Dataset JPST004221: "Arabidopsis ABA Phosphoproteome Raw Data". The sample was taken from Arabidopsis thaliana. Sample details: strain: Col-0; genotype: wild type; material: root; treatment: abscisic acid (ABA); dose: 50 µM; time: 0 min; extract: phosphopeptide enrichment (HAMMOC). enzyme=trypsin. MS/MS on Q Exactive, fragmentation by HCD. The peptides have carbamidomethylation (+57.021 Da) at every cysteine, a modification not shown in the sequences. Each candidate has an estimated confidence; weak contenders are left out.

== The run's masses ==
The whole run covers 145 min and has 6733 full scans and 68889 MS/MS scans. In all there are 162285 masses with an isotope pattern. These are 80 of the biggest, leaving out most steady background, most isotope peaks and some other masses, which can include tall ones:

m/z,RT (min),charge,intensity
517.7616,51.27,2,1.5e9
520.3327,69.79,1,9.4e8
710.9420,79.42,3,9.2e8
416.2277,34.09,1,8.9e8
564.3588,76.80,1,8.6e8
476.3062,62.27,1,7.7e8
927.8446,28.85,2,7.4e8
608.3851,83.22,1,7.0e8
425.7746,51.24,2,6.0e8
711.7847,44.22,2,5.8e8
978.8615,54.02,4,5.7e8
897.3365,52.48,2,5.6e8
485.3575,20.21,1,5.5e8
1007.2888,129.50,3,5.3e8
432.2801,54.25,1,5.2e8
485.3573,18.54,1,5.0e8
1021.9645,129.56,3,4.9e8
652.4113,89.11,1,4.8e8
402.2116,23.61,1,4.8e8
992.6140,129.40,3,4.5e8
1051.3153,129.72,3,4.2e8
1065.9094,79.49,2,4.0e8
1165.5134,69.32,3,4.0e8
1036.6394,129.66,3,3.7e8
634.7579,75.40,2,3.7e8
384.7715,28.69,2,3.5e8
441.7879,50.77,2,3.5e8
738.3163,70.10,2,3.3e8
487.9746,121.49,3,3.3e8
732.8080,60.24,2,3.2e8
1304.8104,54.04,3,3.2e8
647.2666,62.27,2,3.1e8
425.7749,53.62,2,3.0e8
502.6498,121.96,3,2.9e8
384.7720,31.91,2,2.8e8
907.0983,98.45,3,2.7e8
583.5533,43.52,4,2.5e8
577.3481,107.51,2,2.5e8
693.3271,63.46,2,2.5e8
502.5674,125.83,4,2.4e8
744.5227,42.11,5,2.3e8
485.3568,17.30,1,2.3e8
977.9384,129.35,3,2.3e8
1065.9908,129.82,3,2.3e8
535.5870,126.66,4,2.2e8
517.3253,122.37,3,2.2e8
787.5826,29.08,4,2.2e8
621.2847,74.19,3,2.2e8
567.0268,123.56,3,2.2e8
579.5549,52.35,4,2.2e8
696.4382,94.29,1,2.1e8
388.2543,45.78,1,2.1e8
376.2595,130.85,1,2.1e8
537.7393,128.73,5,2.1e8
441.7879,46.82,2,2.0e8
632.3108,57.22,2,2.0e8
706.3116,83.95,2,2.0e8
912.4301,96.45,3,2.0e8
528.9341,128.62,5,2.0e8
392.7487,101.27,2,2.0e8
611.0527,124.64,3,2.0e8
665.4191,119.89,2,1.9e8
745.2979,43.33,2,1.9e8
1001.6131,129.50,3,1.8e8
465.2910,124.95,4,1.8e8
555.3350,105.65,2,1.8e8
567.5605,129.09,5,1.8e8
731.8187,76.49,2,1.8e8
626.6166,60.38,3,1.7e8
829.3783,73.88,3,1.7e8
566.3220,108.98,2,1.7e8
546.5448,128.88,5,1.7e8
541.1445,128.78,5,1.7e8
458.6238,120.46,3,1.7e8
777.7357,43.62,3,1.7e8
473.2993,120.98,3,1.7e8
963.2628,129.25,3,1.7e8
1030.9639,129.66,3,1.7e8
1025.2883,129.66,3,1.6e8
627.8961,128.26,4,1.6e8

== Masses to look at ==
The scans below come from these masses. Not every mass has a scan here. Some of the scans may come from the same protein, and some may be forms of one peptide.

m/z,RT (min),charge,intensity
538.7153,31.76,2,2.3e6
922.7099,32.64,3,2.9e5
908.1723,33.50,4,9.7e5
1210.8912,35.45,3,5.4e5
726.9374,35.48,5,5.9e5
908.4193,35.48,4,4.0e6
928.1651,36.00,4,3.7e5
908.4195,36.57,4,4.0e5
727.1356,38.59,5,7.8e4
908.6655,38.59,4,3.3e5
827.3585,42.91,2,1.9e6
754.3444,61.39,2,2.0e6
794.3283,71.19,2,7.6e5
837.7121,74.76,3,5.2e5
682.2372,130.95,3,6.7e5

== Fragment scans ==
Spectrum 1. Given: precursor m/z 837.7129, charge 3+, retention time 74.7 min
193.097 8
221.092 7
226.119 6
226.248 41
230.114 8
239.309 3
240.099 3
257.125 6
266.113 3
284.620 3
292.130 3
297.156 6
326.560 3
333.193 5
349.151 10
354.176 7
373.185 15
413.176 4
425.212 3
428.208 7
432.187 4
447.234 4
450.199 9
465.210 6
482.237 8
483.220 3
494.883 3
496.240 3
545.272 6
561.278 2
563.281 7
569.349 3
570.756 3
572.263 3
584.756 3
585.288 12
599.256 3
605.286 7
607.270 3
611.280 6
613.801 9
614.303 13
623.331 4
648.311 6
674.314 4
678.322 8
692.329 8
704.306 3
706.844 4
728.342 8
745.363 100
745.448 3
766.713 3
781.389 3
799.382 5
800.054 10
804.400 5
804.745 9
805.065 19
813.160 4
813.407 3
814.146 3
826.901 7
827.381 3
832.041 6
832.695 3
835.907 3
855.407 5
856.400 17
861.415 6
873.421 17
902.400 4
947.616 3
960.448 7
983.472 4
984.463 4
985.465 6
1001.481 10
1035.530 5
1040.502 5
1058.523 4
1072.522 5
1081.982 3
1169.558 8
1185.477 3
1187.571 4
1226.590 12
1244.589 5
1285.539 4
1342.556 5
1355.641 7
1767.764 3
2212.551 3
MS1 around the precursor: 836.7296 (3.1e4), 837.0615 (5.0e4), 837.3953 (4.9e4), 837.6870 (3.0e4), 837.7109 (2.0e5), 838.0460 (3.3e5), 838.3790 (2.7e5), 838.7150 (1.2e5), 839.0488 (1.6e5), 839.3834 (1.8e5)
Fragment ions:
| m/z | ion |
|---|---|
| 745.363 | y6 |
| 873.421 | y7 |
| 856.400 | y7-NH3 |
| 373.185 | y6++ |
| 614.303 | y11++ isotope |
| 585.288 | y10++ |
| 1226.590 | y11 |
| 1001.481 | y8 |
| 349.151 | b3 |
| 613.801 | y11++ |
| 450.199 | b4 |
| 692.329 | b6 |
| 230.114 | QT internal |
| 193.097 | a2 |
| 1169.558 | y10 |
| 728.342 | y6-NH3 |
| 678.322 | y12++ |
| 1355.641 | y12 |
| 826.901 | y15++ |
| 605.286 | y11-NH3++ |
| 428.208 | y7-H2O++ |
| 563.281 | b5 |
| 221.092 | b2 |
| 354.176 | QQP internal |
| 648.311 | y5 |
| 545.272 | b5-H2O |
| 861.415 | y16-H3PO4++ |
| 257.125 | QQ internal |
| 832.041 | precursor-NH3+++ |
| 226.119 | QP internal |
| 297.156 | PAQ internal |
| 1072.522 | y9 |
| 1342.556 | b12 |
| 333.193 | y2 |
| 1244.589 | b12-H3PO4 |
| 855.407 | y7-H2O |
| 1285.539 | b11 |
| 1058.523 | b10-H3PO4 |
| 984.463 | y8-NH3 |
| 447.234 | y3 |
| 674.314 | b6-H2O |
| 983.472 | y8-H2O |
| 432.187 | b4-H2O |
| 413.176 | PSNN internal |
| 425.212 | PAQQ internal |
| 599.256 | PSNNW internal |
| 1081.982 | y19++ |
| 292.130 | YQ internal |
| 561.278 | y4 |
Best candidate: GYQTLES(ph)PTVEGPAQQPSNNWK (0.98)
From: Protein YIP (At2g39805, A8MSE3)

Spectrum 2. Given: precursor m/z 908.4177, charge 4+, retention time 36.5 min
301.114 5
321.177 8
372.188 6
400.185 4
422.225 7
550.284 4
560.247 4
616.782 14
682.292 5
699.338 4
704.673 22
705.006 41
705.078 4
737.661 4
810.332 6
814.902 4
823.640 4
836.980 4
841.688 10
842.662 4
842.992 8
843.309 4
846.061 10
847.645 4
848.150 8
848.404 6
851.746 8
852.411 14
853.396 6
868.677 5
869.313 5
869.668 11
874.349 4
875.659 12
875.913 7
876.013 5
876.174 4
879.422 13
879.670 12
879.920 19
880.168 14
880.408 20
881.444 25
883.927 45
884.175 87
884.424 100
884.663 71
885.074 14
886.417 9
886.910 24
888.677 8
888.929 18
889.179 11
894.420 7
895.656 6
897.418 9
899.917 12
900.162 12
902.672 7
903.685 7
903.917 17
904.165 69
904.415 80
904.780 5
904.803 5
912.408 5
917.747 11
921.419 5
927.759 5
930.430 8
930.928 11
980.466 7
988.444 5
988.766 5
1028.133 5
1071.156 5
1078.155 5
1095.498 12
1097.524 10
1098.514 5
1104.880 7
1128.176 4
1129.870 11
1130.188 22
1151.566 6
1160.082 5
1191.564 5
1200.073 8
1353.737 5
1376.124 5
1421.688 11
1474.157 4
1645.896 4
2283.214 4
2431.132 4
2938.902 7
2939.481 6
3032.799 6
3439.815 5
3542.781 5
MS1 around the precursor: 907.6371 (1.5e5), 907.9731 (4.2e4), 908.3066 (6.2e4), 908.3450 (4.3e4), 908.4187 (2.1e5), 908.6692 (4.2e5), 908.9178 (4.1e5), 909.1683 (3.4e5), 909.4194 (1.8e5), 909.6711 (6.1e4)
Fragment ions:
| m/z | ion |
|---|---|
| 884.424 | precursor-H3PO4++++ 2nd isotope |
| 884.175 | precursor-H3PO4++++ isotope |
| 904.415 | precursor-NH3++++ isotope |
| 904.165 | precursor-NH3++++ |
| 883.927 | precursor-H3PO4++++ |
| 705.006 | y19+++ isotope |
| 881.444 | b8 |
| 704.673 | y19+++ |
| 903.917 | precursor-H2O++++ |
| 852.411 | y8 |
| 616.782 | y11++ |
| 1095.498 | y10 |
| 930.928 | b18++ isotope |
| 1129.870 | y32+++ |
| 1421.688 | b15-H3PO4 |
| 846.061 | b24+++ |
| 886.417 | y16++ |
| 930.430 | b18++ |
| 1200.073 | b23++ |
| 321.177 | y3 |
| 980.466 | y9 |
| 422.225 | y4 |
| 372.188 | a4 |
| 1098.514 | y20-NH3++ |
| 1191.564 | b23-NH3++ |
| 301.114 | b3 |
| 921.419 | b18-H2O++ |
| 550.284 | y5 |
| 847.645 | y32++++ |
| 400.185 | b4 |
Best candidate: NEGVIRPN(deam)GGT(ph)AGNTPSRPINSQHDQSTNQTSSK (0.85); or NEGVIRPNGGT(ph)AGN(deam)TPSRPINSQHDQSTNQTSSK (0.05)
From: hypothetical protein (AT9943_LOCUS10360, A0A7G2EKP2)

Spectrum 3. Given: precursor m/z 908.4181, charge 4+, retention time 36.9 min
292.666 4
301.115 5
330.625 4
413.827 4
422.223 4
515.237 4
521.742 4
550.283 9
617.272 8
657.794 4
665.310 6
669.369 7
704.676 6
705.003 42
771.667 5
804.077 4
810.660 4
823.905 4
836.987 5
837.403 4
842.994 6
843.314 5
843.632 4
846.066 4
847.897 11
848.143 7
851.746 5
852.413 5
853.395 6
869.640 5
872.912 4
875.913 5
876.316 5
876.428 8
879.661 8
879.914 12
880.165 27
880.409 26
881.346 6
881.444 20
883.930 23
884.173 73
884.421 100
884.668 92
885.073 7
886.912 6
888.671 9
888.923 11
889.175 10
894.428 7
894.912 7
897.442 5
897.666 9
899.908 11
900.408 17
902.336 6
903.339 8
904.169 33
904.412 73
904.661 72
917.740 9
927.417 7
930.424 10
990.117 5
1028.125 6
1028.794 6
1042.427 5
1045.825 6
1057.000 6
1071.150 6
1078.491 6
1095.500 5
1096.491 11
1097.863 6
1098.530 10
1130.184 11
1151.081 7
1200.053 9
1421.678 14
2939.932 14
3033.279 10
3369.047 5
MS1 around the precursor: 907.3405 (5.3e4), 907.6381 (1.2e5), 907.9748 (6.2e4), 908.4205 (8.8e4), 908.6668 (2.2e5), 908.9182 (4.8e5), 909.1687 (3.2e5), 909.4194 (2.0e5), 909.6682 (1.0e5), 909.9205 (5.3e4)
The same precursor as scan 2 and at about the same time. A modification may sit on another residue here, which would move the fragments between the two sites. The peaks in common include scan 2's b8, b18++, b23++, b24+++, y4, y5, y8 and y10.
Fragment ions:
| m/z | ion |
|---|---|
| 884.421 | b25+++ |
| 904.412 | precursor-NH3++++ isotope |
| 884.173 | precursor-H3PO4++++ isotope |
| 904.661 | precursor-NH3++++ 2nd isotope |
| 904.169 | precursor-NH3++++ |
| 880.165 | y33++++ isotope |
| 880.409 | y33++++ 2nd isotope |
| 883.930 | precursor-H3PO4++++ |
| 881.444 | b8 |
| 1421.678 | b15-H2O |
| 879.914 | y33++++ |
| 1096.491 | y19++ |
| 930.424 | b18++ |
| 550.283 | y5 |
| 1200.053 | b23++ |
| 1151.081 | b23-H3PO4++ |
| 669.369 | b6 |
| 1095.500 | y10 |
| 301.115 | b3 |
| 852.413 | y8 |
| 846.066 | b24+++ |
| 422.223 | y4 |
Best candidate: NEGVIRPN(deam)GGTAGNTPS(ph)RPINSQHDQSTNQTSSK (0.80); or NEGVIRPNGGTAGNTPS(ph)RPINSQHDQSTN(deam)QTSSK (0.10)
From: hypothetical protein (AT9943_LOCUS10360, A0A7G2EKP2)

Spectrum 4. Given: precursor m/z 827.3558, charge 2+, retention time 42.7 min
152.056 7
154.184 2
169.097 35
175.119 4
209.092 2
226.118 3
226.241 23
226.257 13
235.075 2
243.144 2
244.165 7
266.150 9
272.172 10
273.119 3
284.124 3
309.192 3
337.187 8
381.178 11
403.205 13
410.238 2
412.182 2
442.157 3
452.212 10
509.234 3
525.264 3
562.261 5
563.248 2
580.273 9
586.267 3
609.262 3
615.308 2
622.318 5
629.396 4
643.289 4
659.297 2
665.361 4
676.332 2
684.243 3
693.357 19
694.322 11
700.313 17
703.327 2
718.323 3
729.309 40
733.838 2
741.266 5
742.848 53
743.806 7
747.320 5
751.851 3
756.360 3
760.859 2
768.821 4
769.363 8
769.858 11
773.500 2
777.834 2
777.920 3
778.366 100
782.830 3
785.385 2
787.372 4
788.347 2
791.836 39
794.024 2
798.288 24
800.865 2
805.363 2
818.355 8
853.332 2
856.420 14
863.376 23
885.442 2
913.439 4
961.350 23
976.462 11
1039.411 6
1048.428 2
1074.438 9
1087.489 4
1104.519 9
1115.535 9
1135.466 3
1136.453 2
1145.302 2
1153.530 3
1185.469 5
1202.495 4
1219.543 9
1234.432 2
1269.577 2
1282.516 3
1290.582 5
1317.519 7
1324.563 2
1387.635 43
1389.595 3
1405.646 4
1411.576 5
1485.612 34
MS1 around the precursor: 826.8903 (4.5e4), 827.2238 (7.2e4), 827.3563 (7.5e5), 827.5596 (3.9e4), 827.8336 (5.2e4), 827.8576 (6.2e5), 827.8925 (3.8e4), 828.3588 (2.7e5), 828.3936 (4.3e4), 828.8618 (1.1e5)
Fragment ions:
| m/z | ion |
|---|---|
| 778.366 | precursor-H3PO4++ |
| 742.848 | y17-H3PO4++ |
| 1387.635 | y16-H3PO4 |
| 791.836 | y17++ |
| 169.097 | b2 |
| 1485.612 | y16 |
| 798.288 | y10 |
| 961.350 | y11 |
| 863.376 | y11-H3PO4 |
| 693.357 | b7 |
| 700.313 | y10-H3PO4 |
| 856.420 | b8 |
| 403.205 | y5 |
| 976.462 | y12-H3PO4 |
| 694.322 | y16-H3PO4++ |
| 381.178 | PPAD internal |
| 452.212 | b5 |
| 266.150 | b3 |
| 1104.519 | y13-H3PO4 |
| 1219.543 | y14-H3PO4 |
| 1074.438 | y12 |
| 580.273 | b6 |
| 337.187 | b4 |
| 818.355 | precursor-H2O++ |
| 1317.519 | y14 |
| 1185.469 | y13-NH3 |
| 1290.582 | y15-H3PO4 |
| 741.266 | y9 |
| 562.261 | b6-H2O |
| 622.318 | PPADQL internal |
| 175.119 | y1 |
| 913.439 | b9 |
| 643.289 | y9-H3PO4 |
| 665.361 | a7 |
| 1202.495 | y13 |
| 284.124 | PAD internal |
| 586.267 | y8-H3PO4 |
| 309.192 | a4 |
| 509.234 | PPADQ internal |
| 525.264 | PADQL internal |
| 782.830 | y17-H2O++ |
| 684.243 | y8 |
| 1153.530 | b13-H3PO4 |
| 676.332 | b7-NH3 |
| 412.182 | PADQ internal |
| 563.248 | b6-NH3 |
| 885.442 | a9 |
Best candidate: APPADQLYGGGGS(ph)GGGGR (0.99)
From: hypothetical protein (AT9943_LOCUS10360, A0A7G2EKP2)

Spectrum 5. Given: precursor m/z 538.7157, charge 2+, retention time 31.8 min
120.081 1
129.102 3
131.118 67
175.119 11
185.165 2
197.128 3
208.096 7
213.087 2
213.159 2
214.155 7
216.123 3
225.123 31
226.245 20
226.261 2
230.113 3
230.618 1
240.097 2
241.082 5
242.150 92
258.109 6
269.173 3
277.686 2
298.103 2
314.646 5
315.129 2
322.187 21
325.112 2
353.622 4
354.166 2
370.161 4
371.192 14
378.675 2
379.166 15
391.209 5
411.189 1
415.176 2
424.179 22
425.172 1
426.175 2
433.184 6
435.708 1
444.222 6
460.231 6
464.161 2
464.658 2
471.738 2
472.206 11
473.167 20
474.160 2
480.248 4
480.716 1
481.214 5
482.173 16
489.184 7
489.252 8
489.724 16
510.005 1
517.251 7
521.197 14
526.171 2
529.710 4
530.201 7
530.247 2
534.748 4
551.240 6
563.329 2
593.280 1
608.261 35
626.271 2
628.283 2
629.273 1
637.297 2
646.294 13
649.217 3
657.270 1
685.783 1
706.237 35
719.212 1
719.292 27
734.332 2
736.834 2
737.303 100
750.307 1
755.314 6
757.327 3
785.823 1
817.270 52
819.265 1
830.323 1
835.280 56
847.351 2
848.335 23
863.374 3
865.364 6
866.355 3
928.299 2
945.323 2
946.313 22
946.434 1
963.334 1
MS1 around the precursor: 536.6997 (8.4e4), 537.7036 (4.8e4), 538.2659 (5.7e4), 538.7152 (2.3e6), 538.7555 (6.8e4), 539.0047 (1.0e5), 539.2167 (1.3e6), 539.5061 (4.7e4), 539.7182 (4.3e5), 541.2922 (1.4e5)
Fragment ions:
| m/z | ion |
|---|---|
| 737.303 | y6-H3PO4 |
| 242.150 | b2 |
| 835.280 | y6 |
| 817.270 | y6-H2O |
| 608.261 | y5-H3PO4 |
| 706.237 | y5 |
| 225.123 | b2-NH3 |
| 946.313 | y7-NH3 |
| 322.187 | y2 |
| 473.167 | y7-H2O++ |
| 489.724 | precursor-H3PO4++ |
| 482.173 | y7++ |
| 371.192 | b3 |
| 175.119 | y1 |
| 214.155 | a2 |
| 530.201 | precursor-NH3++ |
| 489.184 | y3 |
| 551.240 | y4-H3PO4 |
| 433.184 | y7-H3PO4++ |
| 258.109 | QE internal |
| 865.364 | y7-H3PO4 |
| 391.209 | y3-H3PO4 |
| 353.622 | y5++ |
| 529.710 | precursor-H2O++ |
| 230.113 | QE-CO internal |
| 649.217 | y4 |
| 325.112 | y4++ |
| 354.166 | b3-NH3 |
| 240.097 | QE-H2O internal |
| 315.129 | QEG internal |
| 945.323 | y7-H2O |
| 120.081 | F immonium |
| 411.189 | b4-NH3 |
| 963.334 | y7 |
| 657.270 | b6-H3PO4 |
Best candidate: LQEGCS(ph)FR (0.99)
From: Small ribosomal subunit protein eS27w (RPS27D, Q8L953)

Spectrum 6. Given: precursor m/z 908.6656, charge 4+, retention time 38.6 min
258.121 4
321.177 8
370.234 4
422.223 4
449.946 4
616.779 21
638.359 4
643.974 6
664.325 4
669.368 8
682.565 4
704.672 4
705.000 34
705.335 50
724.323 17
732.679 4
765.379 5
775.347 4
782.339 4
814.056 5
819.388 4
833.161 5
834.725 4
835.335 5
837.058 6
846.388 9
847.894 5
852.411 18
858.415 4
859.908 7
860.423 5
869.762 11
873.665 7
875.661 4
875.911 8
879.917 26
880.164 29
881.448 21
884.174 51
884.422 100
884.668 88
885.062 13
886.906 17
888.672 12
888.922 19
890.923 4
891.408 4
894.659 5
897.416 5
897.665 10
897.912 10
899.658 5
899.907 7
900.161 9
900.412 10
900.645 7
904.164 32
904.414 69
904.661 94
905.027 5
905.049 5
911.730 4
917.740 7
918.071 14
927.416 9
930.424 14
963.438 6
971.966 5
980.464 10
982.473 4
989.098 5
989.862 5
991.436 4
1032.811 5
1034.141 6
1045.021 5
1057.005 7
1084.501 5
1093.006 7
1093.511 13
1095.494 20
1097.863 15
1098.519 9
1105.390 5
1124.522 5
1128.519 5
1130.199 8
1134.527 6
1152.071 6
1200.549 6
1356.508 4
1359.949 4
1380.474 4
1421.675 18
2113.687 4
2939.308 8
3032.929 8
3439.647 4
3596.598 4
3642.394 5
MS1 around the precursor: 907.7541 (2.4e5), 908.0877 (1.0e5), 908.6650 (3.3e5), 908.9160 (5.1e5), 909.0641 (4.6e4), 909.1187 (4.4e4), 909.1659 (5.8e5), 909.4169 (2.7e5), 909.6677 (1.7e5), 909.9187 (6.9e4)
Fragment ions:
| m/z | ion |
|---|---|
| 904.661 | precursor-NH3++++ 2nd isotope |
| 904.414 | precursor-NH3++++ isotope |
| 705.335 | y19+++ 2nd isotope |
| 705.000 | y19+++ isotope |
| 904.164 | precursor-NH3++++ |
| 881.448 | b8 |
| 616.779 | y11++ |
| 1095.494 | y10 |
| 1421.675 | b15-H3PO4 |
| 852.411 | y8 |
| 724.323 | y13++ |
| 930.424 | b18++ |
| 980.464 | y9 |
| 1098.519 | y20-NH3++ |
| 669.368 | b6 |
| 321.177 | y3 |
| 963.438 | y9-NH3 |
| 765.379 | y7 |
| 422.223 | y4 |
| 704.672 | y19+++ |
| 664.325 | y6 |
Best candidate: NEGVIRPN(deam)GGT(ph)AGNTPSRPINSQHDQSTNQTSSK selected as M+1 (0.85)
From: hypothetical protein (AT9943_LOCUS10360, A0A7G2EKP2)

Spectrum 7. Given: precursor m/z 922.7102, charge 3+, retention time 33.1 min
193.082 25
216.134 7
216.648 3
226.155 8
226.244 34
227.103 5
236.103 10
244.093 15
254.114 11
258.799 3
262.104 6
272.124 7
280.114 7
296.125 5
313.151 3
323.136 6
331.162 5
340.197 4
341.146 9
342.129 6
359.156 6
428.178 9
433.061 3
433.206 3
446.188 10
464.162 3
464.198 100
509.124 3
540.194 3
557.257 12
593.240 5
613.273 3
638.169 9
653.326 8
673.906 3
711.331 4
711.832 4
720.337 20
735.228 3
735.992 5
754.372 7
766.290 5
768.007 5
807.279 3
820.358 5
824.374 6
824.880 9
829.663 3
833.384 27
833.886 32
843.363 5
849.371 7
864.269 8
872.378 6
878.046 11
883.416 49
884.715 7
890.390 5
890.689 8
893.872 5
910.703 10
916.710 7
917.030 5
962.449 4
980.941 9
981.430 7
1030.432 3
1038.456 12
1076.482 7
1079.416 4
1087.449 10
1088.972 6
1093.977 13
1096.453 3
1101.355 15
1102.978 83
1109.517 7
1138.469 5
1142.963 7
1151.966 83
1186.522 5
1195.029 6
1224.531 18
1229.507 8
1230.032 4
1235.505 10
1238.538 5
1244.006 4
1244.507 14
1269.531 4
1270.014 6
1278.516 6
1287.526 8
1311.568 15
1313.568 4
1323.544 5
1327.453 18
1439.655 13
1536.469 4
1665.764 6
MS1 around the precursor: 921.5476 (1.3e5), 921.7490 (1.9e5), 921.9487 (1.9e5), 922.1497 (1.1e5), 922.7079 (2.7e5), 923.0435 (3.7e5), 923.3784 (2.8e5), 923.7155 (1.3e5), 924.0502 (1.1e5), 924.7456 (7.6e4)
Fragment ions:
| m/z | ion |
|---|---|
| 464.198 | y5 |
| 1102.978 | b20-H3PO4++ |
| 1151.966 | b20++ |
| 883.416 | b8 |
| 833.886 | b15++ isotope |
| 833.384 | b15++ |
| 193.082 | y2 |
| 720.337 | b13++ |
| 1327.453 | y12 |
| 1224.531 | b11 |
| 1311.568 | b12 |
| 1101.355 | y10 |
| 1439.655 | b13 |
| 557.257 | PEDSK internal |
| 1038.456 | b19-H3PO4++ |
| 254.114 | PSS-H2O internal |
| 1087.449 | b19++ |
| 1235.505 | b22-NH3++ |
| 446.188 | y5-H2O |
| 638.169 | PS(ph)EDE internal |
| 980.941 | b18-H3PO4++ |
| 428.178 | NPSE internal |
| 824.880 | b15-H2O++ isotope |
| 1287.526 | b23++ |
| 653.326 | b6 |
| 226.155 | b2 |
| 1109.517 | b10 |
| 280.114 | y3 |
| 1142.963 | b20-H2O++ |
| 272.124 | PSS internal |
| 916.710 | precursor-H2O+++ |
| 754.372 | b7 |
| 216.134 | SK internal |
| 824.374 | b15-H2O++ |
| 1665.764 | b15 |
| 342.129 | PED internal |
| 1278.516 | b23-H2O++ |
| 1195.029 | b22-H3PO4++ |
| 359.156 | PSSS internal |
| 262.104 | y3-H2O |
| 1238.538 | b23-H3PO4++ |
| 593.240 | y6 |
| 331.162 | DSK internal |
| 227.103 | EP internal |
| 917.030 | precursor-NH3+++ |
| 340.197 | b3 |
| 962.449 | b9-H2O |
| 1244.006 | b22++ |
| 711.832 | b13-H2O++ isotope |
| 711.331 | b13-H2O++ |
| 735.228 | PEPS(ph)ED internal |
| 509.124 | PS(ph)ED internal |
| 313.151 | DSK-H2O internal |
| 433.206 | b8-H2O++ |
Best candidate: KPNPSETEPEDSKPEPS(ph)EDEPSSSS (0.99)
From: Probable protein phosphatase 2C 21 (PPC4-2, O81716)

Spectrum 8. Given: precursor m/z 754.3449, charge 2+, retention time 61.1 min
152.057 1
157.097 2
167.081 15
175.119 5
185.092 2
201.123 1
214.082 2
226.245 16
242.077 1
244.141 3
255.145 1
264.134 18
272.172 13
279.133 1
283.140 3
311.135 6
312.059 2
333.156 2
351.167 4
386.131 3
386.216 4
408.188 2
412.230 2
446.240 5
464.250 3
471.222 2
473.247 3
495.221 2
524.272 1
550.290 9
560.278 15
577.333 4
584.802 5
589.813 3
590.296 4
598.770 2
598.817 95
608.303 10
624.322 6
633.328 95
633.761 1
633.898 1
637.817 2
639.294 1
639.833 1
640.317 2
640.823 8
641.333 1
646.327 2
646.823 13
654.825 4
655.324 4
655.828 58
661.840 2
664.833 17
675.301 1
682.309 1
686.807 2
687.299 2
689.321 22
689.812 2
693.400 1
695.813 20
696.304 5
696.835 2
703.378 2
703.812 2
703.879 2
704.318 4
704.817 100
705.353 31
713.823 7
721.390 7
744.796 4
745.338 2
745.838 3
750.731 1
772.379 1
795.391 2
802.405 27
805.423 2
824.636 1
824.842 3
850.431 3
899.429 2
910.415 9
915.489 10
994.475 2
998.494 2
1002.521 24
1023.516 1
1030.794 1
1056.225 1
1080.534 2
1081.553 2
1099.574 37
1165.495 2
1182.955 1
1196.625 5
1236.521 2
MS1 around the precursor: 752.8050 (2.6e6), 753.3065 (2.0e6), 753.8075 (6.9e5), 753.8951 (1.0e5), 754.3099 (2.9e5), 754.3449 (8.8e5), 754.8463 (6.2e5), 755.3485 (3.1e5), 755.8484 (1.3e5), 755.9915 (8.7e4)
Fragment ions:
| m/z | ion |
|---|---|
| 598.817 | y11++ |
| 633.328 | y12-H3PO4++ |
| 1099.574 | y10 |
| 705.353 | precursor-H3PO4++ |
| 802.405 | y7 |
| 1002.521 | y9 |
| 689.321 | y6 |
| 167.081 | PS-H2O internal |
| 560.278 | y5 |
| 272.172 | y2 |
| 915.489 | y8 |
| 608.303 | b7-H3PO4 |
| 550.290 | y10++ |
| 721.390 | b8-H3PO4 |
| 311.135 | b4-H3PO4 |
| 175.119 | y1 |
| 1196.625 | y11 |
| 386.216 | y3 |
| 589.813 | y11-H2O++ |
| 473.247 | y4 |
| 745.838 | precursor-H2O++ isotope |
| 850.431 | b9-H3PO4 |
| 312.059 | b3 |
| 495.221 | b6-H3PO4 |
| 214.082 | b3-H3PO4 |
| 745.338 | precursor-H2O++ |
| 1236.521 | b12 |
| 157.097 | PS-CO internal |
| 661.840 | y13-H3PO4++ |
| 408.188 | b5-H3PO4 |
| 185.092 | PS internal |
| 1081.553 | y10-H2O |
| 682.309 | y12++ |
| 201.123 | SL internal |
| 255.145 | y2-NH3 |
Best candidate: SGS(ph)PPSLLESSNPR (0.99)
From: Probable WRKY transcription factor 31 (WRKY31, Q93WT0)

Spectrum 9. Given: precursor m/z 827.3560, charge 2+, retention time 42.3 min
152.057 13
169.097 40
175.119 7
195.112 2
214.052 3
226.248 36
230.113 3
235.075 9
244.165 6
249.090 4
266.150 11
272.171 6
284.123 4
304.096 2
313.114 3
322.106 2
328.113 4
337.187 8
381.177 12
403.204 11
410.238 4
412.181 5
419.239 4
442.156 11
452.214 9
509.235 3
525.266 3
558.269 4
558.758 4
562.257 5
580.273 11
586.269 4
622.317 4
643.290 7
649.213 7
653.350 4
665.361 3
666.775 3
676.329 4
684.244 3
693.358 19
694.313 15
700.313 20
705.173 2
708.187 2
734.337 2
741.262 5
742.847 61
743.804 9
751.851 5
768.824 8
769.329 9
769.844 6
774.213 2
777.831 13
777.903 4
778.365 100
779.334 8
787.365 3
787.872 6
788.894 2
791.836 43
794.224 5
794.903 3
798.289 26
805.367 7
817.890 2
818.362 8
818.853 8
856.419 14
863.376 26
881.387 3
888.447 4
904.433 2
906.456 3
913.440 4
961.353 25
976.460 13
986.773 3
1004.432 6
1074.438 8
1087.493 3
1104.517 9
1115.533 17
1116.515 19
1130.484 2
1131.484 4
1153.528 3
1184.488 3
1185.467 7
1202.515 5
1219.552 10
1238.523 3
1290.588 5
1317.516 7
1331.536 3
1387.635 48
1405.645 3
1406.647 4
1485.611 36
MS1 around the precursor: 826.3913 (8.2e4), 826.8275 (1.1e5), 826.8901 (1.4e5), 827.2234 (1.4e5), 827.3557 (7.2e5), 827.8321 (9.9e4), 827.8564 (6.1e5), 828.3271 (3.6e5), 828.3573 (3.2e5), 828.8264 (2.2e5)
The same precursor as scan 4 and at about the same time. The peaks in common include scan 4's y8, y9, y10, y11, y12, y14, y16 and y17++.
Fragment ions:
| m/z | ion |
|---|---|
| 778.365 | precursor-H3PO4++ |
| 742.847 | y17-H3PO4++ |
| 1387.635 | y16-H3PO4 |
| 791.836 | y17++ |
| 169.097 | b2 |
| 1485.611 | y16 |
| 863.376 | y11-H3PO4 |
| 798.289 | y10 |
| 961.353 | y11 |
| 700.313 | y10-H3PO4 |
| 693.358 | b7 |
| 856.419 | b8 |
| 976.460 | y12-H3PO4 |
| 381.177 | PPAD internal |
| 403.204 | y5 |
| 580.273 | b6 |
| 266.150 | b3 |
| 1219.552 | y14-H3PO4 |
| 452.214 | b5 |
| 1104.517 | y13-H3PO4 |
| 1074.438 | y12 |
| 337.187 | b4 |
| 643.290 | y9-H3PO4 |
| 1185.467 | y13-NH3 |
| 175.119 | y1 |
| 1317.516 | y14 |
| 562.257 | b6-H2O |
| 741.262 | y9 |
| 1290.588 | y15-H3PO4 |
| 412.181 | PADQ internal |
| 622.317 | PPADQL internal |
| 913.440 | b9 |
| 676.329 | b7-NH3 |
| 586.269 | y8-H3PO4 |
| 284.123 | PAD internal |
| 1153.528 | b13-H3PO4 |
| 684.244 | y8 |
| 665.361 | a7 |
| 509.235 | PPADQ internal |
| 1184.488 | y13-H2O |
| 525.266 | PADQL internal |
| 195.112 | PP internal |
Best candidate: APPADQLYGGGGS(ph)GGGGR (0.99)
From: hypothetical protein (AT9943_LOCUS10360, A0A7G2EKP2)

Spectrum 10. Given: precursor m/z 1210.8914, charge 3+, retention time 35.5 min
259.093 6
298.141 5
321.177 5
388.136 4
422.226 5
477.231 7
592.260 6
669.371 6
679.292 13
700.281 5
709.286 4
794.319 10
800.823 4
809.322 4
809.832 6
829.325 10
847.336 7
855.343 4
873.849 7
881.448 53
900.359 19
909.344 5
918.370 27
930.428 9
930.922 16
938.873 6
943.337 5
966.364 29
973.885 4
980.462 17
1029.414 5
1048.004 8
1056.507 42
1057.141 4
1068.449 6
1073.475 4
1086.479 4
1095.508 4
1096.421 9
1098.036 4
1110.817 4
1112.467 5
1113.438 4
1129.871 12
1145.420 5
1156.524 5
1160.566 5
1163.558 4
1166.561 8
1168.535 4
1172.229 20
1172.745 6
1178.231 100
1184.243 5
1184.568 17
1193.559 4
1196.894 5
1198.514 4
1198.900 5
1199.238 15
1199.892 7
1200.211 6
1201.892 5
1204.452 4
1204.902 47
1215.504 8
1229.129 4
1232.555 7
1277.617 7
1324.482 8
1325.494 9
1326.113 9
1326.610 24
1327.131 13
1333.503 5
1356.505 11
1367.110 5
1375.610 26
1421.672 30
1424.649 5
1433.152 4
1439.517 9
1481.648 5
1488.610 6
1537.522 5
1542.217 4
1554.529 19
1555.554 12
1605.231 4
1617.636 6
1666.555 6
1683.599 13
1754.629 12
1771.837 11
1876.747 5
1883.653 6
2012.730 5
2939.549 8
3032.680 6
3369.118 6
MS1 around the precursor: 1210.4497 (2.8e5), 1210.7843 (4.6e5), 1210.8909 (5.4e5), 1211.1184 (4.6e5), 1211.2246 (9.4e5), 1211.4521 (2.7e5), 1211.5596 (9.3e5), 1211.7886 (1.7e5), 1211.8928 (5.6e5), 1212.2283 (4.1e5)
Same neutral mass as scan 2, at another charge. A modification may sit on another residue here, which would move the fragments between the two sites. Shared peaks include scan 2's b8, b18++, y3, y4, y9, y10 and y32+++.
Fragment ions:
| m/z | ion |
|---|---|
| 1178.231 | precursor-H3PO4+++ |
| 881.448 | b8 |
| 1204.902 | precursor-H2O+++ |
| 1056.507 | y19++ |
| 1421.672 | b15-H3PO4 |
| 1375.610 | y26++ |
| 1326.610 | y26-H3PO4++ |
| 980.462 | y9 |
| 930.922 | b18++ isotope |
| 1129.871 | y32+++ |
| 1771.837 | y16 |
| 930.428 | b18++ |
| 1326.113 | b25++ |
| 1048.004 | y19-NH3++ |
| 1215.504 | y11-NH3 |
| 1232.555 | y11 |
| 669.371 | b6 |
| 1424.649 | b27-H2O++ |
| 321.177 | y3 |
| 1367.110 | y26-NH3++ |
| 422.226 | y4 |
| 1481.648 | y28++ |
| 1098.036 | y20-H3PO4++ |
| 1605.231 | b30++ |
| 1095.508 | y10 |
Best candidate: NEGVIRPN(deam)GGTAGNT(ph)PSRPINSQHDQSTNQTSSK (0.90)
From: hypothetical protein (AT9943_LOCUS10360, A0A7G2EKP2)

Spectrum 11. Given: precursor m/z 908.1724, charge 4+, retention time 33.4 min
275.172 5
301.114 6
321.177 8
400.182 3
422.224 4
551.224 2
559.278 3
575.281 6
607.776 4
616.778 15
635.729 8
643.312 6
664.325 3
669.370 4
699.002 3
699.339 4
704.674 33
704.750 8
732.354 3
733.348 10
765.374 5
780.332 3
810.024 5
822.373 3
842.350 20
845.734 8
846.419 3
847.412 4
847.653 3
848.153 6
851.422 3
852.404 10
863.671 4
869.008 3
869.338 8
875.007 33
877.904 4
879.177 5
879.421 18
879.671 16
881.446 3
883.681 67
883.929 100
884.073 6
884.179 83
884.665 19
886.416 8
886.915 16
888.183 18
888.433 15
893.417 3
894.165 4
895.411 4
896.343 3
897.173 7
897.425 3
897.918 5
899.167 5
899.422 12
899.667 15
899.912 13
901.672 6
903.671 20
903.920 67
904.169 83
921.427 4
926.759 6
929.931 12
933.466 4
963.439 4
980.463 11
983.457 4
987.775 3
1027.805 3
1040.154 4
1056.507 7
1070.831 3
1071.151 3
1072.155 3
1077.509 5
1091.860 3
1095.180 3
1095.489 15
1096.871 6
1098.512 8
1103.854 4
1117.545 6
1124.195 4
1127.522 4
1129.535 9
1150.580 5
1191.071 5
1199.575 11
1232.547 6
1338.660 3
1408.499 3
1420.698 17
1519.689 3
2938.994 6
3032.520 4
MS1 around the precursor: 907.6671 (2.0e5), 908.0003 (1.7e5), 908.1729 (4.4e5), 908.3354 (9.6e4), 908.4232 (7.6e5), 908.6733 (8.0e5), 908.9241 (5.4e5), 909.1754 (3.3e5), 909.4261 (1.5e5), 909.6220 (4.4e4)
Against scan 2, the neutral mass is about 0.98 Da lighter. Shared peaks include scan 2's y3, y4, y8, y9, y10, y11++, y16++ and y19+++. Shifted by that mass, divided by the ion's charge: that scan's b18++ to 929.931, b23++ to 1199.575, b24+++ to 845.734, y32+++ to 1129.535.
Fragment ions:
| m/z | ion |
|---|---|
| 883.929 | precursor-H3PO4++++ isotope |
| 884.179 | precursor-H3PO4++++ 2nd isotope |
| 904.169 | precursor-NH3++++ isotope |
| 883.681 | precursor-H3PO4++++ |
| 903.920 | precursor-NH3++++ |
| 704.674 | y19+++ |
| 903.671 | precursor-H2O++++ |
| 1420.698 | b15-H3PO4 |
| 886.915 | y16++ isotope |
| 1095.489 | y10 |
| 616.778 | y11++ |
| 929.931 | b18++ |
| 980.463 | y9 |
| 1199.575 | b23++ |
| 852.404 | y8 |
| 1129.535 | y32+++ |
| 321.177 | y3 |
| 886.416 | y16++ |
| 845.734 | b24+++ |
| 1056.507 | y19++ |
| 575.281 | b12-NH3++ |
| 884.073 | b25+++ |
| 926.759 | b26+++ |
| 643.312 | y17+++ |
| 301.114 | b3 |
| 1232.547 | y11 |
| 1077.509 | y30+++ |
| 1150.580 | b23-H3PO4++ |
| 765.374 | y7 |
| 877.904 | y16-NH3++ |
| 921.427 | b18-NH3++ |
| 422.224 | y4 |
| 669.370 | b6 |
| 963.439 | y9-NH3 |
| 607.776 | y11-H2O++ |
| 987.775 | y28+++ |
| 664.325 | y6 |
| 400.182 | b4 |
Best candidate: NEGVIRPNGGTAGNT(ph)PSRPINSQHDQSTNQTSSK (0.55); or NEGVIRPNGGT(ph)AGNTPSRPINSQHDQSTNQTSSK (0.35)
From: hypothetical protein (AT9943_LOCUS10360, A0A7G2EKP2)

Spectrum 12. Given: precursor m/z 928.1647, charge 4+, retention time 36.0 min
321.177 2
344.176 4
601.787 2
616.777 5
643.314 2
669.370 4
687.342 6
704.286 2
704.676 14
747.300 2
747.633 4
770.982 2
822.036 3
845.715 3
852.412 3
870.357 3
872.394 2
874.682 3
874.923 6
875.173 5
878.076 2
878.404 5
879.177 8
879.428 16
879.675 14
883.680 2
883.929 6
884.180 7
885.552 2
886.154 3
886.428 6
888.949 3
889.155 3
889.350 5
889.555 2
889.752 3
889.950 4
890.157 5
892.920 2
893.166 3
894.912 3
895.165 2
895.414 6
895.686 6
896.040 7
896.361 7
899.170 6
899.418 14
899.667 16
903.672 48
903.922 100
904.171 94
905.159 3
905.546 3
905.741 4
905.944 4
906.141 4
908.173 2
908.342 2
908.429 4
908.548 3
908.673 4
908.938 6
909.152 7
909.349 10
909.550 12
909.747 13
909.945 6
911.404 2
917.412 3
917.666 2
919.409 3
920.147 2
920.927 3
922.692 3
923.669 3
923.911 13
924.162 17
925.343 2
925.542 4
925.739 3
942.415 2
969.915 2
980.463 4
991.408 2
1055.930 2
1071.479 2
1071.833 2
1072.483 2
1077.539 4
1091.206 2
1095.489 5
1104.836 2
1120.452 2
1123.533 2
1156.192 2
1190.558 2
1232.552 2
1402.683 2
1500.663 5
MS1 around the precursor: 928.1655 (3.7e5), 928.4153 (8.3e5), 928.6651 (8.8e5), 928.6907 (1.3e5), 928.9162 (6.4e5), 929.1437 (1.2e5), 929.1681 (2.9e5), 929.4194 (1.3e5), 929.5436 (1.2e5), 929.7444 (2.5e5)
Against scan 10, the neutral mass is about 78.98 Da heavier. Shared peaks include scan 10's b6, y3, y9, y10 and y11. Moved by the same mass, divided by the ion's charge: scan 10's b18++ to 969.915, y32+++ to 1156.192.
Fragment ions:
| m/z | ion |
|---|---|
| 903.922 | precursor-H3PO4++++ isotope |
| 904.171 | precursor-H3PO4++++ 2nd isotope |
| 903.672 | precursor-H3PO4++++ |
| 924.162 | precursor-NH3++++ isotope |
| 704.676 | y19+++ |
| 923.911 | precursor-NH3++++ |
| 886.428 | y16++ |
| 1095.489 | y10 |
| 616.777 | y11++ |
| 1500.663 | b15-H3PO4 |
| 669.370 | b6 |
| 1077.539 | b11-H3PO4 |
| 980.463 | y9 |
| 852.412 | y8 |
| 920.927 | b18-H3PO4++ |
| 923.669 | precursor-H2O++++ |
| 845.715 | y23+++ |
| 822.036 | y22+++ |
| 969.915 | b18++ |
| 1232.552 | y11 |
| 872.394 | b24+++ |
| 321.177 | y3 |
| 1156.192 | y32+++ |
| 1190.558 | b23-H3PO4++ |
| 643.314 | y17+++ |
Best candidate: NEGVIRPNGGT(ph)AGNT(ph)PSRPINSQHDQSTNQTSSK (0.65); or NEGVIRPNGGTAGNT(ph)PS(ph)RPINSQHDQSTNQTSSK (0.15); or NEGVIRPNGGT(ph)AGNTPS(ph)RPINSQHDQSTNQTSSK (0.10)
From: hypothetical protein (AT9943_LOCUS10360, A0A7G2EKP2)

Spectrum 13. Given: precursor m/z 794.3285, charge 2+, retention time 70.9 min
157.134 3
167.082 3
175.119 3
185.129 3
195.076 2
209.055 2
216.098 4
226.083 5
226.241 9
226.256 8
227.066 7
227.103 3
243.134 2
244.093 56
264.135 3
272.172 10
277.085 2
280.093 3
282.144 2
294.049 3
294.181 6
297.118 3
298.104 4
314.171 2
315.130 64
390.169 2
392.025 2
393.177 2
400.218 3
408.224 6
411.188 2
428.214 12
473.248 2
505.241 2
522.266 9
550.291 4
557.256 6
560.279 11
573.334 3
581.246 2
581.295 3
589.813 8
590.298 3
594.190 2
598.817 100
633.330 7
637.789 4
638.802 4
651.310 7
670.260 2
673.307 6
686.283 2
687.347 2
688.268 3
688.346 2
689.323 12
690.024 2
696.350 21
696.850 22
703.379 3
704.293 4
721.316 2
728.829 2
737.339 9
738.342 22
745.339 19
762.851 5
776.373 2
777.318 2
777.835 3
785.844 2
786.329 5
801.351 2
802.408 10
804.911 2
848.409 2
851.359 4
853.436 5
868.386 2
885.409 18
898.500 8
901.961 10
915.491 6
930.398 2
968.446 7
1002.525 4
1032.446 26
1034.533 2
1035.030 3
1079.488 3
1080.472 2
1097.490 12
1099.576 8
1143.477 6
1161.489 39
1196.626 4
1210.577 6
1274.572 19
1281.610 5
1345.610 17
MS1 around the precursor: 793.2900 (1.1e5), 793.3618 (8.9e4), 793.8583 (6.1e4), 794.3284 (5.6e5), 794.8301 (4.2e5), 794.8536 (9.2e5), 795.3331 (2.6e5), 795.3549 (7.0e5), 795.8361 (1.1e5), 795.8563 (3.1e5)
Relative to scan 8, this peptide measures about 79.97 Da heavier. The peaks in common include that scan's y6, y7, y8, y9, y10, y10++, y11 and y11++. Shifted by that mass: scan 8's b3 to 392.025.
Fragment ions:
| m/z | ion |
|---|---|
| 598.817 | y11++ |
| 745.339 | precursor-H3PO4++ |
| 1345.610 | y12-H2O |
| 689.323 | y6 |
| 560.279 | y5 |
| 802.408 | y7 |
| 272.172 | y2 |
| 589.813 | y11-H2O++ |
| 1099.576 | y10 |
| 633.330 | y12-H3PO4++ |
| 915.491 | y8 |
| 673.307 | y12-H2O++ |
| 1196.626 | y11 |
| 1002.525 | y9 |
| 550.291 | y10++ |
| 294.049 | b3-H3PO4 |
| 688.268 | b7-H3PO4 |
| 264.135 | PPS-H2O internal |
| 175.119 | y1 |
| 801.351 | b8-H3PO4 |
| 473.248 | y4 |
| 392.025 | b3 |
| 930.398 | b9-H3PO4 |
| 282.144 | PPS internal |
Best candidate: S(ph)GS(ph)PPSLLESSNPR (0.99)
From: Probable WRKY transcription factor 31 (WRKY31, Q93WT0)
Likely also present: DQALEM(ox)FSENNFK, 2+, precursor 794.85. Ions: b2 244.093, y2 294.181, b3 315.130, y3 408.224, b4 428.214, y4 522.266, b5 557.256, y5 651.310, b6 704.293, y6 738.342, b7 851.359, y7 885.409, y8 1032.446, y9 1161.489, y10 1274.572

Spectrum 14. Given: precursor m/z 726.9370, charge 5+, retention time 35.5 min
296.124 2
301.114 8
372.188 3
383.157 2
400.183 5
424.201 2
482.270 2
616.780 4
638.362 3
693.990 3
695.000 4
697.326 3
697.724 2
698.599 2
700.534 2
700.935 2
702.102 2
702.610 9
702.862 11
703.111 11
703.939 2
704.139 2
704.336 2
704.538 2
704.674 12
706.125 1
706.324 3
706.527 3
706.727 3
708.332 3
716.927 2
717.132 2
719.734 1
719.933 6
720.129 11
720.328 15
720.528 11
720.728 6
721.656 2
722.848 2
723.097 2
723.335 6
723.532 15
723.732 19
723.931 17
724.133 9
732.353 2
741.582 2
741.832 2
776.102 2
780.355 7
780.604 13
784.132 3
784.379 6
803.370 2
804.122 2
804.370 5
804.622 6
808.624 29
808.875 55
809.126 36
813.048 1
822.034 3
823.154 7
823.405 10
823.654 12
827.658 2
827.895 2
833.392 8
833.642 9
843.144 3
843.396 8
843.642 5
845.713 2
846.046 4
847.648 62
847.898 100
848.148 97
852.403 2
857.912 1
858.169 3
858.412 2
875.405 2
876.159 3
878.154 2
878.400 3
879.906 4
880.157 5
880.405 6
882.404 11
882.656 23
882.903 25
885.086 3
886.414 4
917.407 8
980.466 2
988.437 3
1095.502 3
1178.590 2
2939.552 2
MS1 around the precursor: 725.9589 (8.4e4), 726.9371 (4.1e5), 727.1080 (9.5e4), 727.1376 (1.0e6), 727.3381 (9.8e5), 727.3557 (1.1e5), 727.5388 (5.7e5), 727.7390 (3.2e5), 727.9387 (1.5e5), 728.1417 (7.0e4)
Same neutral mass as scan 2, in a different charge state. A modification may sit on another residue here, which would move the fragments between the two sites. Recurring here: that scan's b3, b4, y8, y9, y10, y11++, y16++ and y19+++.
Fragment ions:
| m/z | ion |
|---|---|
| 723.732 | precursor-NH3^5 isotope |
| 723.931 | precursor-NH3^5 2nd isotope |
| 723.532 | precursor-NH3^5 |
| 704.674 | y19+++ |
| 724.133 | precursor-NH3^5 3rd isotope |
| 301.114 | b3 |
| 917.407 | y26+++ |
| 723.335 | precursor-H2O^5 |
| 400.183 | b4 |
| 886.414 | y16++ |
| 846.046 | y23+++ isotope |
| 616.780 | y11++ |
| 1095.502 | y10 |
| 372.188 | a4 |
| 822.034 | y22+++ |
| 980.466 | y9 |
| 845.713 | y23+++ |
| 852.403 | y8 |
| 383.157 | b4-NH3 |
Best candidate: NEGVIRPN(deam)GGTAGNT(ph)PSRPINSQHDQSTNQTSSK (0.55); or NEGVIRPNGGTAGN(deam)T(ph)PSRPINSQHDQSTNQTSSK (0.15); or NEGVIRPNGGTAGNT(ph)PSRPINSQHDQSTNQTSSK selected as M+1 (0.10)
From: hypothetical protein (AT9943_LOCUS10360, A0A7G2EKP2), if the peptide is right

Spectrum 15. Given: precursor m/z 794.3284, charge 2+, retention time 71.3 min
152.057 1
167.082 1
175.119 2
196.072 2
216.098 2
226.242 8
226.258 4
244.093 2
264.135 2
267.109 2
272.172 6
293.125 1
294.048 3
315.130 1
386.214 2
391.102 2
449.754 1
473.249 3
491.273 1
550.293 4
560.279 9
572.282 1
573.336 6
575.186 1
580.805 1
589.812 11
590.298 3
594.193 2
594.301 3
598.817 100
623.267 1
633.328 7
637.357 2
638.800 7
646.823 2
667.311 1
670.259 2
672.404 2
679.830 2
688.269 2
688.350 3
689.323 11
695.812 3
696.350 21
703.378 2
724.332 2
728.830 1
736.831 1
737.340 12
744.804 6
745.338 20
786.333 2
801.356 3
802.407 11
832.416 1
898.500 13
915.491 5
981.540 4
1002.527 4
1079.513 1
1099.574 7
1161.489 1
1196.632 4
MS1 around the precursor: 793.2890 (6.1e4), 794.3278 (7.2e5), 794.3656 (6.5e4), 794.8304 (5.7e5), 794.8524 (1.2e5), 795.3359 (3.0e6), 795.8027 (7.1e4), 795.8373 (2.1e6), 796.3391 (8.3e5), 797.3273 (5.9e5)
Same precursor as scan 13 and at about the same time. The peaks in common include scan 13's y6, y7, y8, y9, y10, y10++, y11 and y11++.
Fragment ions:
| m/z | ion |
|---|---|
| 598.817 | y11++ |
| 745.338 | precursor-H3PO4++ |
| 689.323 | y6 |
| 589.812 | y11-H2O++ |
| 802.407 | y7 |
| 560.279 | y5 |
| 1099.574 | y10 |
| 633.328 | y12-H3PO4++ |
| 272.172 | y2 |
| 915.491 | y8 |
| 1196.632 | y11 |
| 1002.527 | y9 |
| 550.293 | y10++ |
| 294.048 | b3-H3PO4 |
| 473.249 | y4 |
| 801.356 | b8-H3PO4 |
| 175.119 | y1 |
| 688.269 | b7-H3PO4 |
| 386.214 | y3 |
| 391.102 | b4-H3PO4 |
| 637.357 | PPSLLE internal |
| 575.186 | b6-H3PO4 |
Best candidate: S(ph)GS(ph)PPSLLESSNPR (0.99)
From: Probable WRKY transcription factor 31 (WRKY31, Q93WT0)

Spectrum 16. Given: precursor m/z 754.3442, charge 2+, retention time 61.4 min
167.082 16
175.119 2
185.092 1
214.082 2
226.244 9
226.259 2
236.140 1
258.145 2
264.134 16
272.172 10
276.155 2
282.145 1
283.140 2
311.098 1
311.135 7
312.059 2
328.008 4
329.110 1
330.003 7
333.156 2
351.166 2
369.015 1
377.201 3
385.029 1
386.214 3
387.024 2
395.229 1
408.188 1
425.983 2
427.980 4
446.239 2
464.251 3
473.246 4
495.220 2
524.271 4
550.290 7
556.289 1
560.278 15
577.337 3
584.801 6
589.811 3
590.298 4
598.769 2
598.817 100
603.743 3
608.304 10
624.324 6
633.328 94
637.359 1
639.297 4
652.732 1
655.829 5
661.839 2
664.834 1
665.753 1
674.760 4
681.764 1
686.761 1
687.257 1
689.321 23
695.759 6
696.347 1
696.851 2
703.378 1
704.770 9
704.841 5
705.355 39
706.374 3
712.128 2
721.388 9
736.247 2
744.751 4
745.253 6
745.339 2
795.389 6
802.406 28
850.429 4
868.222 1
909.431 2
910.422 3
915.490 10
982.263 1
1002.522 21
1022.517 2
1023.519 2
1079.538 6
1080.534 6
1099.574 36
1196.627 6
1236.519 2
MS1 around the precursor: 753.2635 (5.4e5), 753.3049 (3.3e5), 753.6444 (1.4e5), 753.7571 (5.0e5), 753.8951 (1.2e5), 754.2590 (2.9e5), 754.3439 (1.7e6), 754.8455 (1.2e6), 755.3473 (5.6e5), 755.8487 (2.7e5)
Same precursor as scan 8 and at about the same time. The peaks in common include scan 8's y6, y7, y8, y9, y10, y10++, y11 and y11++.
Fragment ions:
| m/z | ion |
|---|---|
| 598.817 | y11++ |
| 633.328 | y12-H3PO4++ |
| 705.355 | precursor-H3PO4++ |
| 1099.574 | y10 |
| 802.406 | y7 |
| 689.321 | y6 |
| 1002.522 | y9 |
| 264.134 | PPS-H2O internal |
| 167.082 | PS-H2O internal |
| 560.278 | y5 |
| 608.304 | b7-H3PO4 |
| 272.172 | y2 |
| 915.490 | y8 |
| 721.388 | b8-H3PO4 |
| 550.290 | y10++ |
| 311.135 | b4-H3PO4 |
| 1196.627 | y11 |
| 590.298 | y11-NH3++ |
| 850.429 | b9-H3PO4 |
| 473.246 | y4 |
| 386.214 | y3 |
| 589.811 | y11-H2O++ |
| 312.059 | b3 |
| 214.082 | b3-H3PO4 |
| 495.220 | b6-H3PO4 |
| 661.839 | y13-H3PO4++ |
| 1236.519 | b12 |
| 745.339 | precursor-H2O++ |
| 175.119 | y1 |
| 185.092 | PS internal |
| 408.188 | b5-H3PO4 |
| 282.145 | PPS internal |
| 395.229 | PPSL internal |
| 637.359 | PPSLLE internal |
Best candidate: SGS(ph)PPSLLESSNPR (0.98)
From: Probable WRKY transcription factor 31 (WRKY31, Q93WT0)

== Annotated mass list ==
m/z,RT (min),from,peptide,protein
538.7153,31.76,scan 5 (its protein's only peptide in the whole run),LQEGCS(ph)FR,RPS27D (rests on one peptide)
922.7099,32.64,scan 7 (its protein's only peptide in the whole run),KPNPSETEPEDSKPEPS(ph)EDEPSSSS,PPC4-2 (rests on one peptide)
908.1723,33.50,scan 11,NEGVIRPNGGTAGNT(ph)PSRPINSQHDQSTNQTSSK (site uncertain),hypothetical protein (A0A7G2EKP2)
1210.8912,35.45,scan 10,NEGVIRPN(deam)GGTAGNT(ph)PSRPINSQHDQSTNQTSSK,hypothetical protein (A0A7G2EKP2)
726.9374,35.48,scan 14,NEGVIRPN(deam)GGTAGNT(ph)PSRPINSQHDQSTNQTSSK (uncertain),"hypothetical protein (A0A7G2EKP2), if the peptide is right"
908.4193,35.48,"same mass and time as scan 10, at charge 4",NEGVIRPN(deam)GGTAGNT(ph)PSRPINSQHDQSTNQTSSK,hypothetical protein (A0A7G2EKP2)
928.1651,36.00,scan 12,NEGVIRPNGGT(ph)AGNT(ph)PSRPINSQHDQSTNQTSSK (site uncertain),hypothetical protein (A0A7G2EKP2)
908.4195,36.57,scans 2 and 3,NEGVIRPN(deam)GGT(ph)AGNTPSRPINSQHDQSTNQTSSK,hypothetical protein (A0A7G2EKP2)
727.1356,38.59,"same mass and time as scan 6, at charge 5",NEGVIRPN(deam)GGT(ph)AGNTPSRPINSQHDQSTNQTSSK selected as M+1,hypothetical protein (A0A7G2EKP2)
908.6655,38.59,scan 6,NEGVIRPN(deam)GGT(ph)AGNTPSRPINSQHDQSTNQTSSK selected as M+1,hypothetical protein (A0A7G2EKP2)
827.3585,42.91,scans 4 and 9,APPADQLYGGGGS(ph)GGGGR,hypothetical protein (A0A7G2EKP2)
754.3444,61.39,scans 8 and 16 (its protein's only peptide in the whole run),SGS(ph)PPSLLESSNPR,WRKY31 (rests on one peptide)
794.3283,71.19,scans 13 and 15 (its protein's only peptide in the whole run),S(ph)GS(ph)PPSLLESSNPR,WRKY31 (rests on one peptide)
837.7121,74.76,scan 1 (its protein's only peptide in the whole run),GYQTLES(ph)PTVEGPAQQPSNNWK,Protein YIP (A8MSE3) (rests on one peptide)
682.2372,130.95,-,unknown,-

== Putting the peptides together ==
- Scans 2, 3, 4, 6, 9, 10, 11 and 12: 2 peptides of hypothetical protein (AT9943_LOCUS10360, A0A7G2EKP2). These scans cover residues 129-146 and 221-254 of its 267 residues. Scan 14 may belong here too.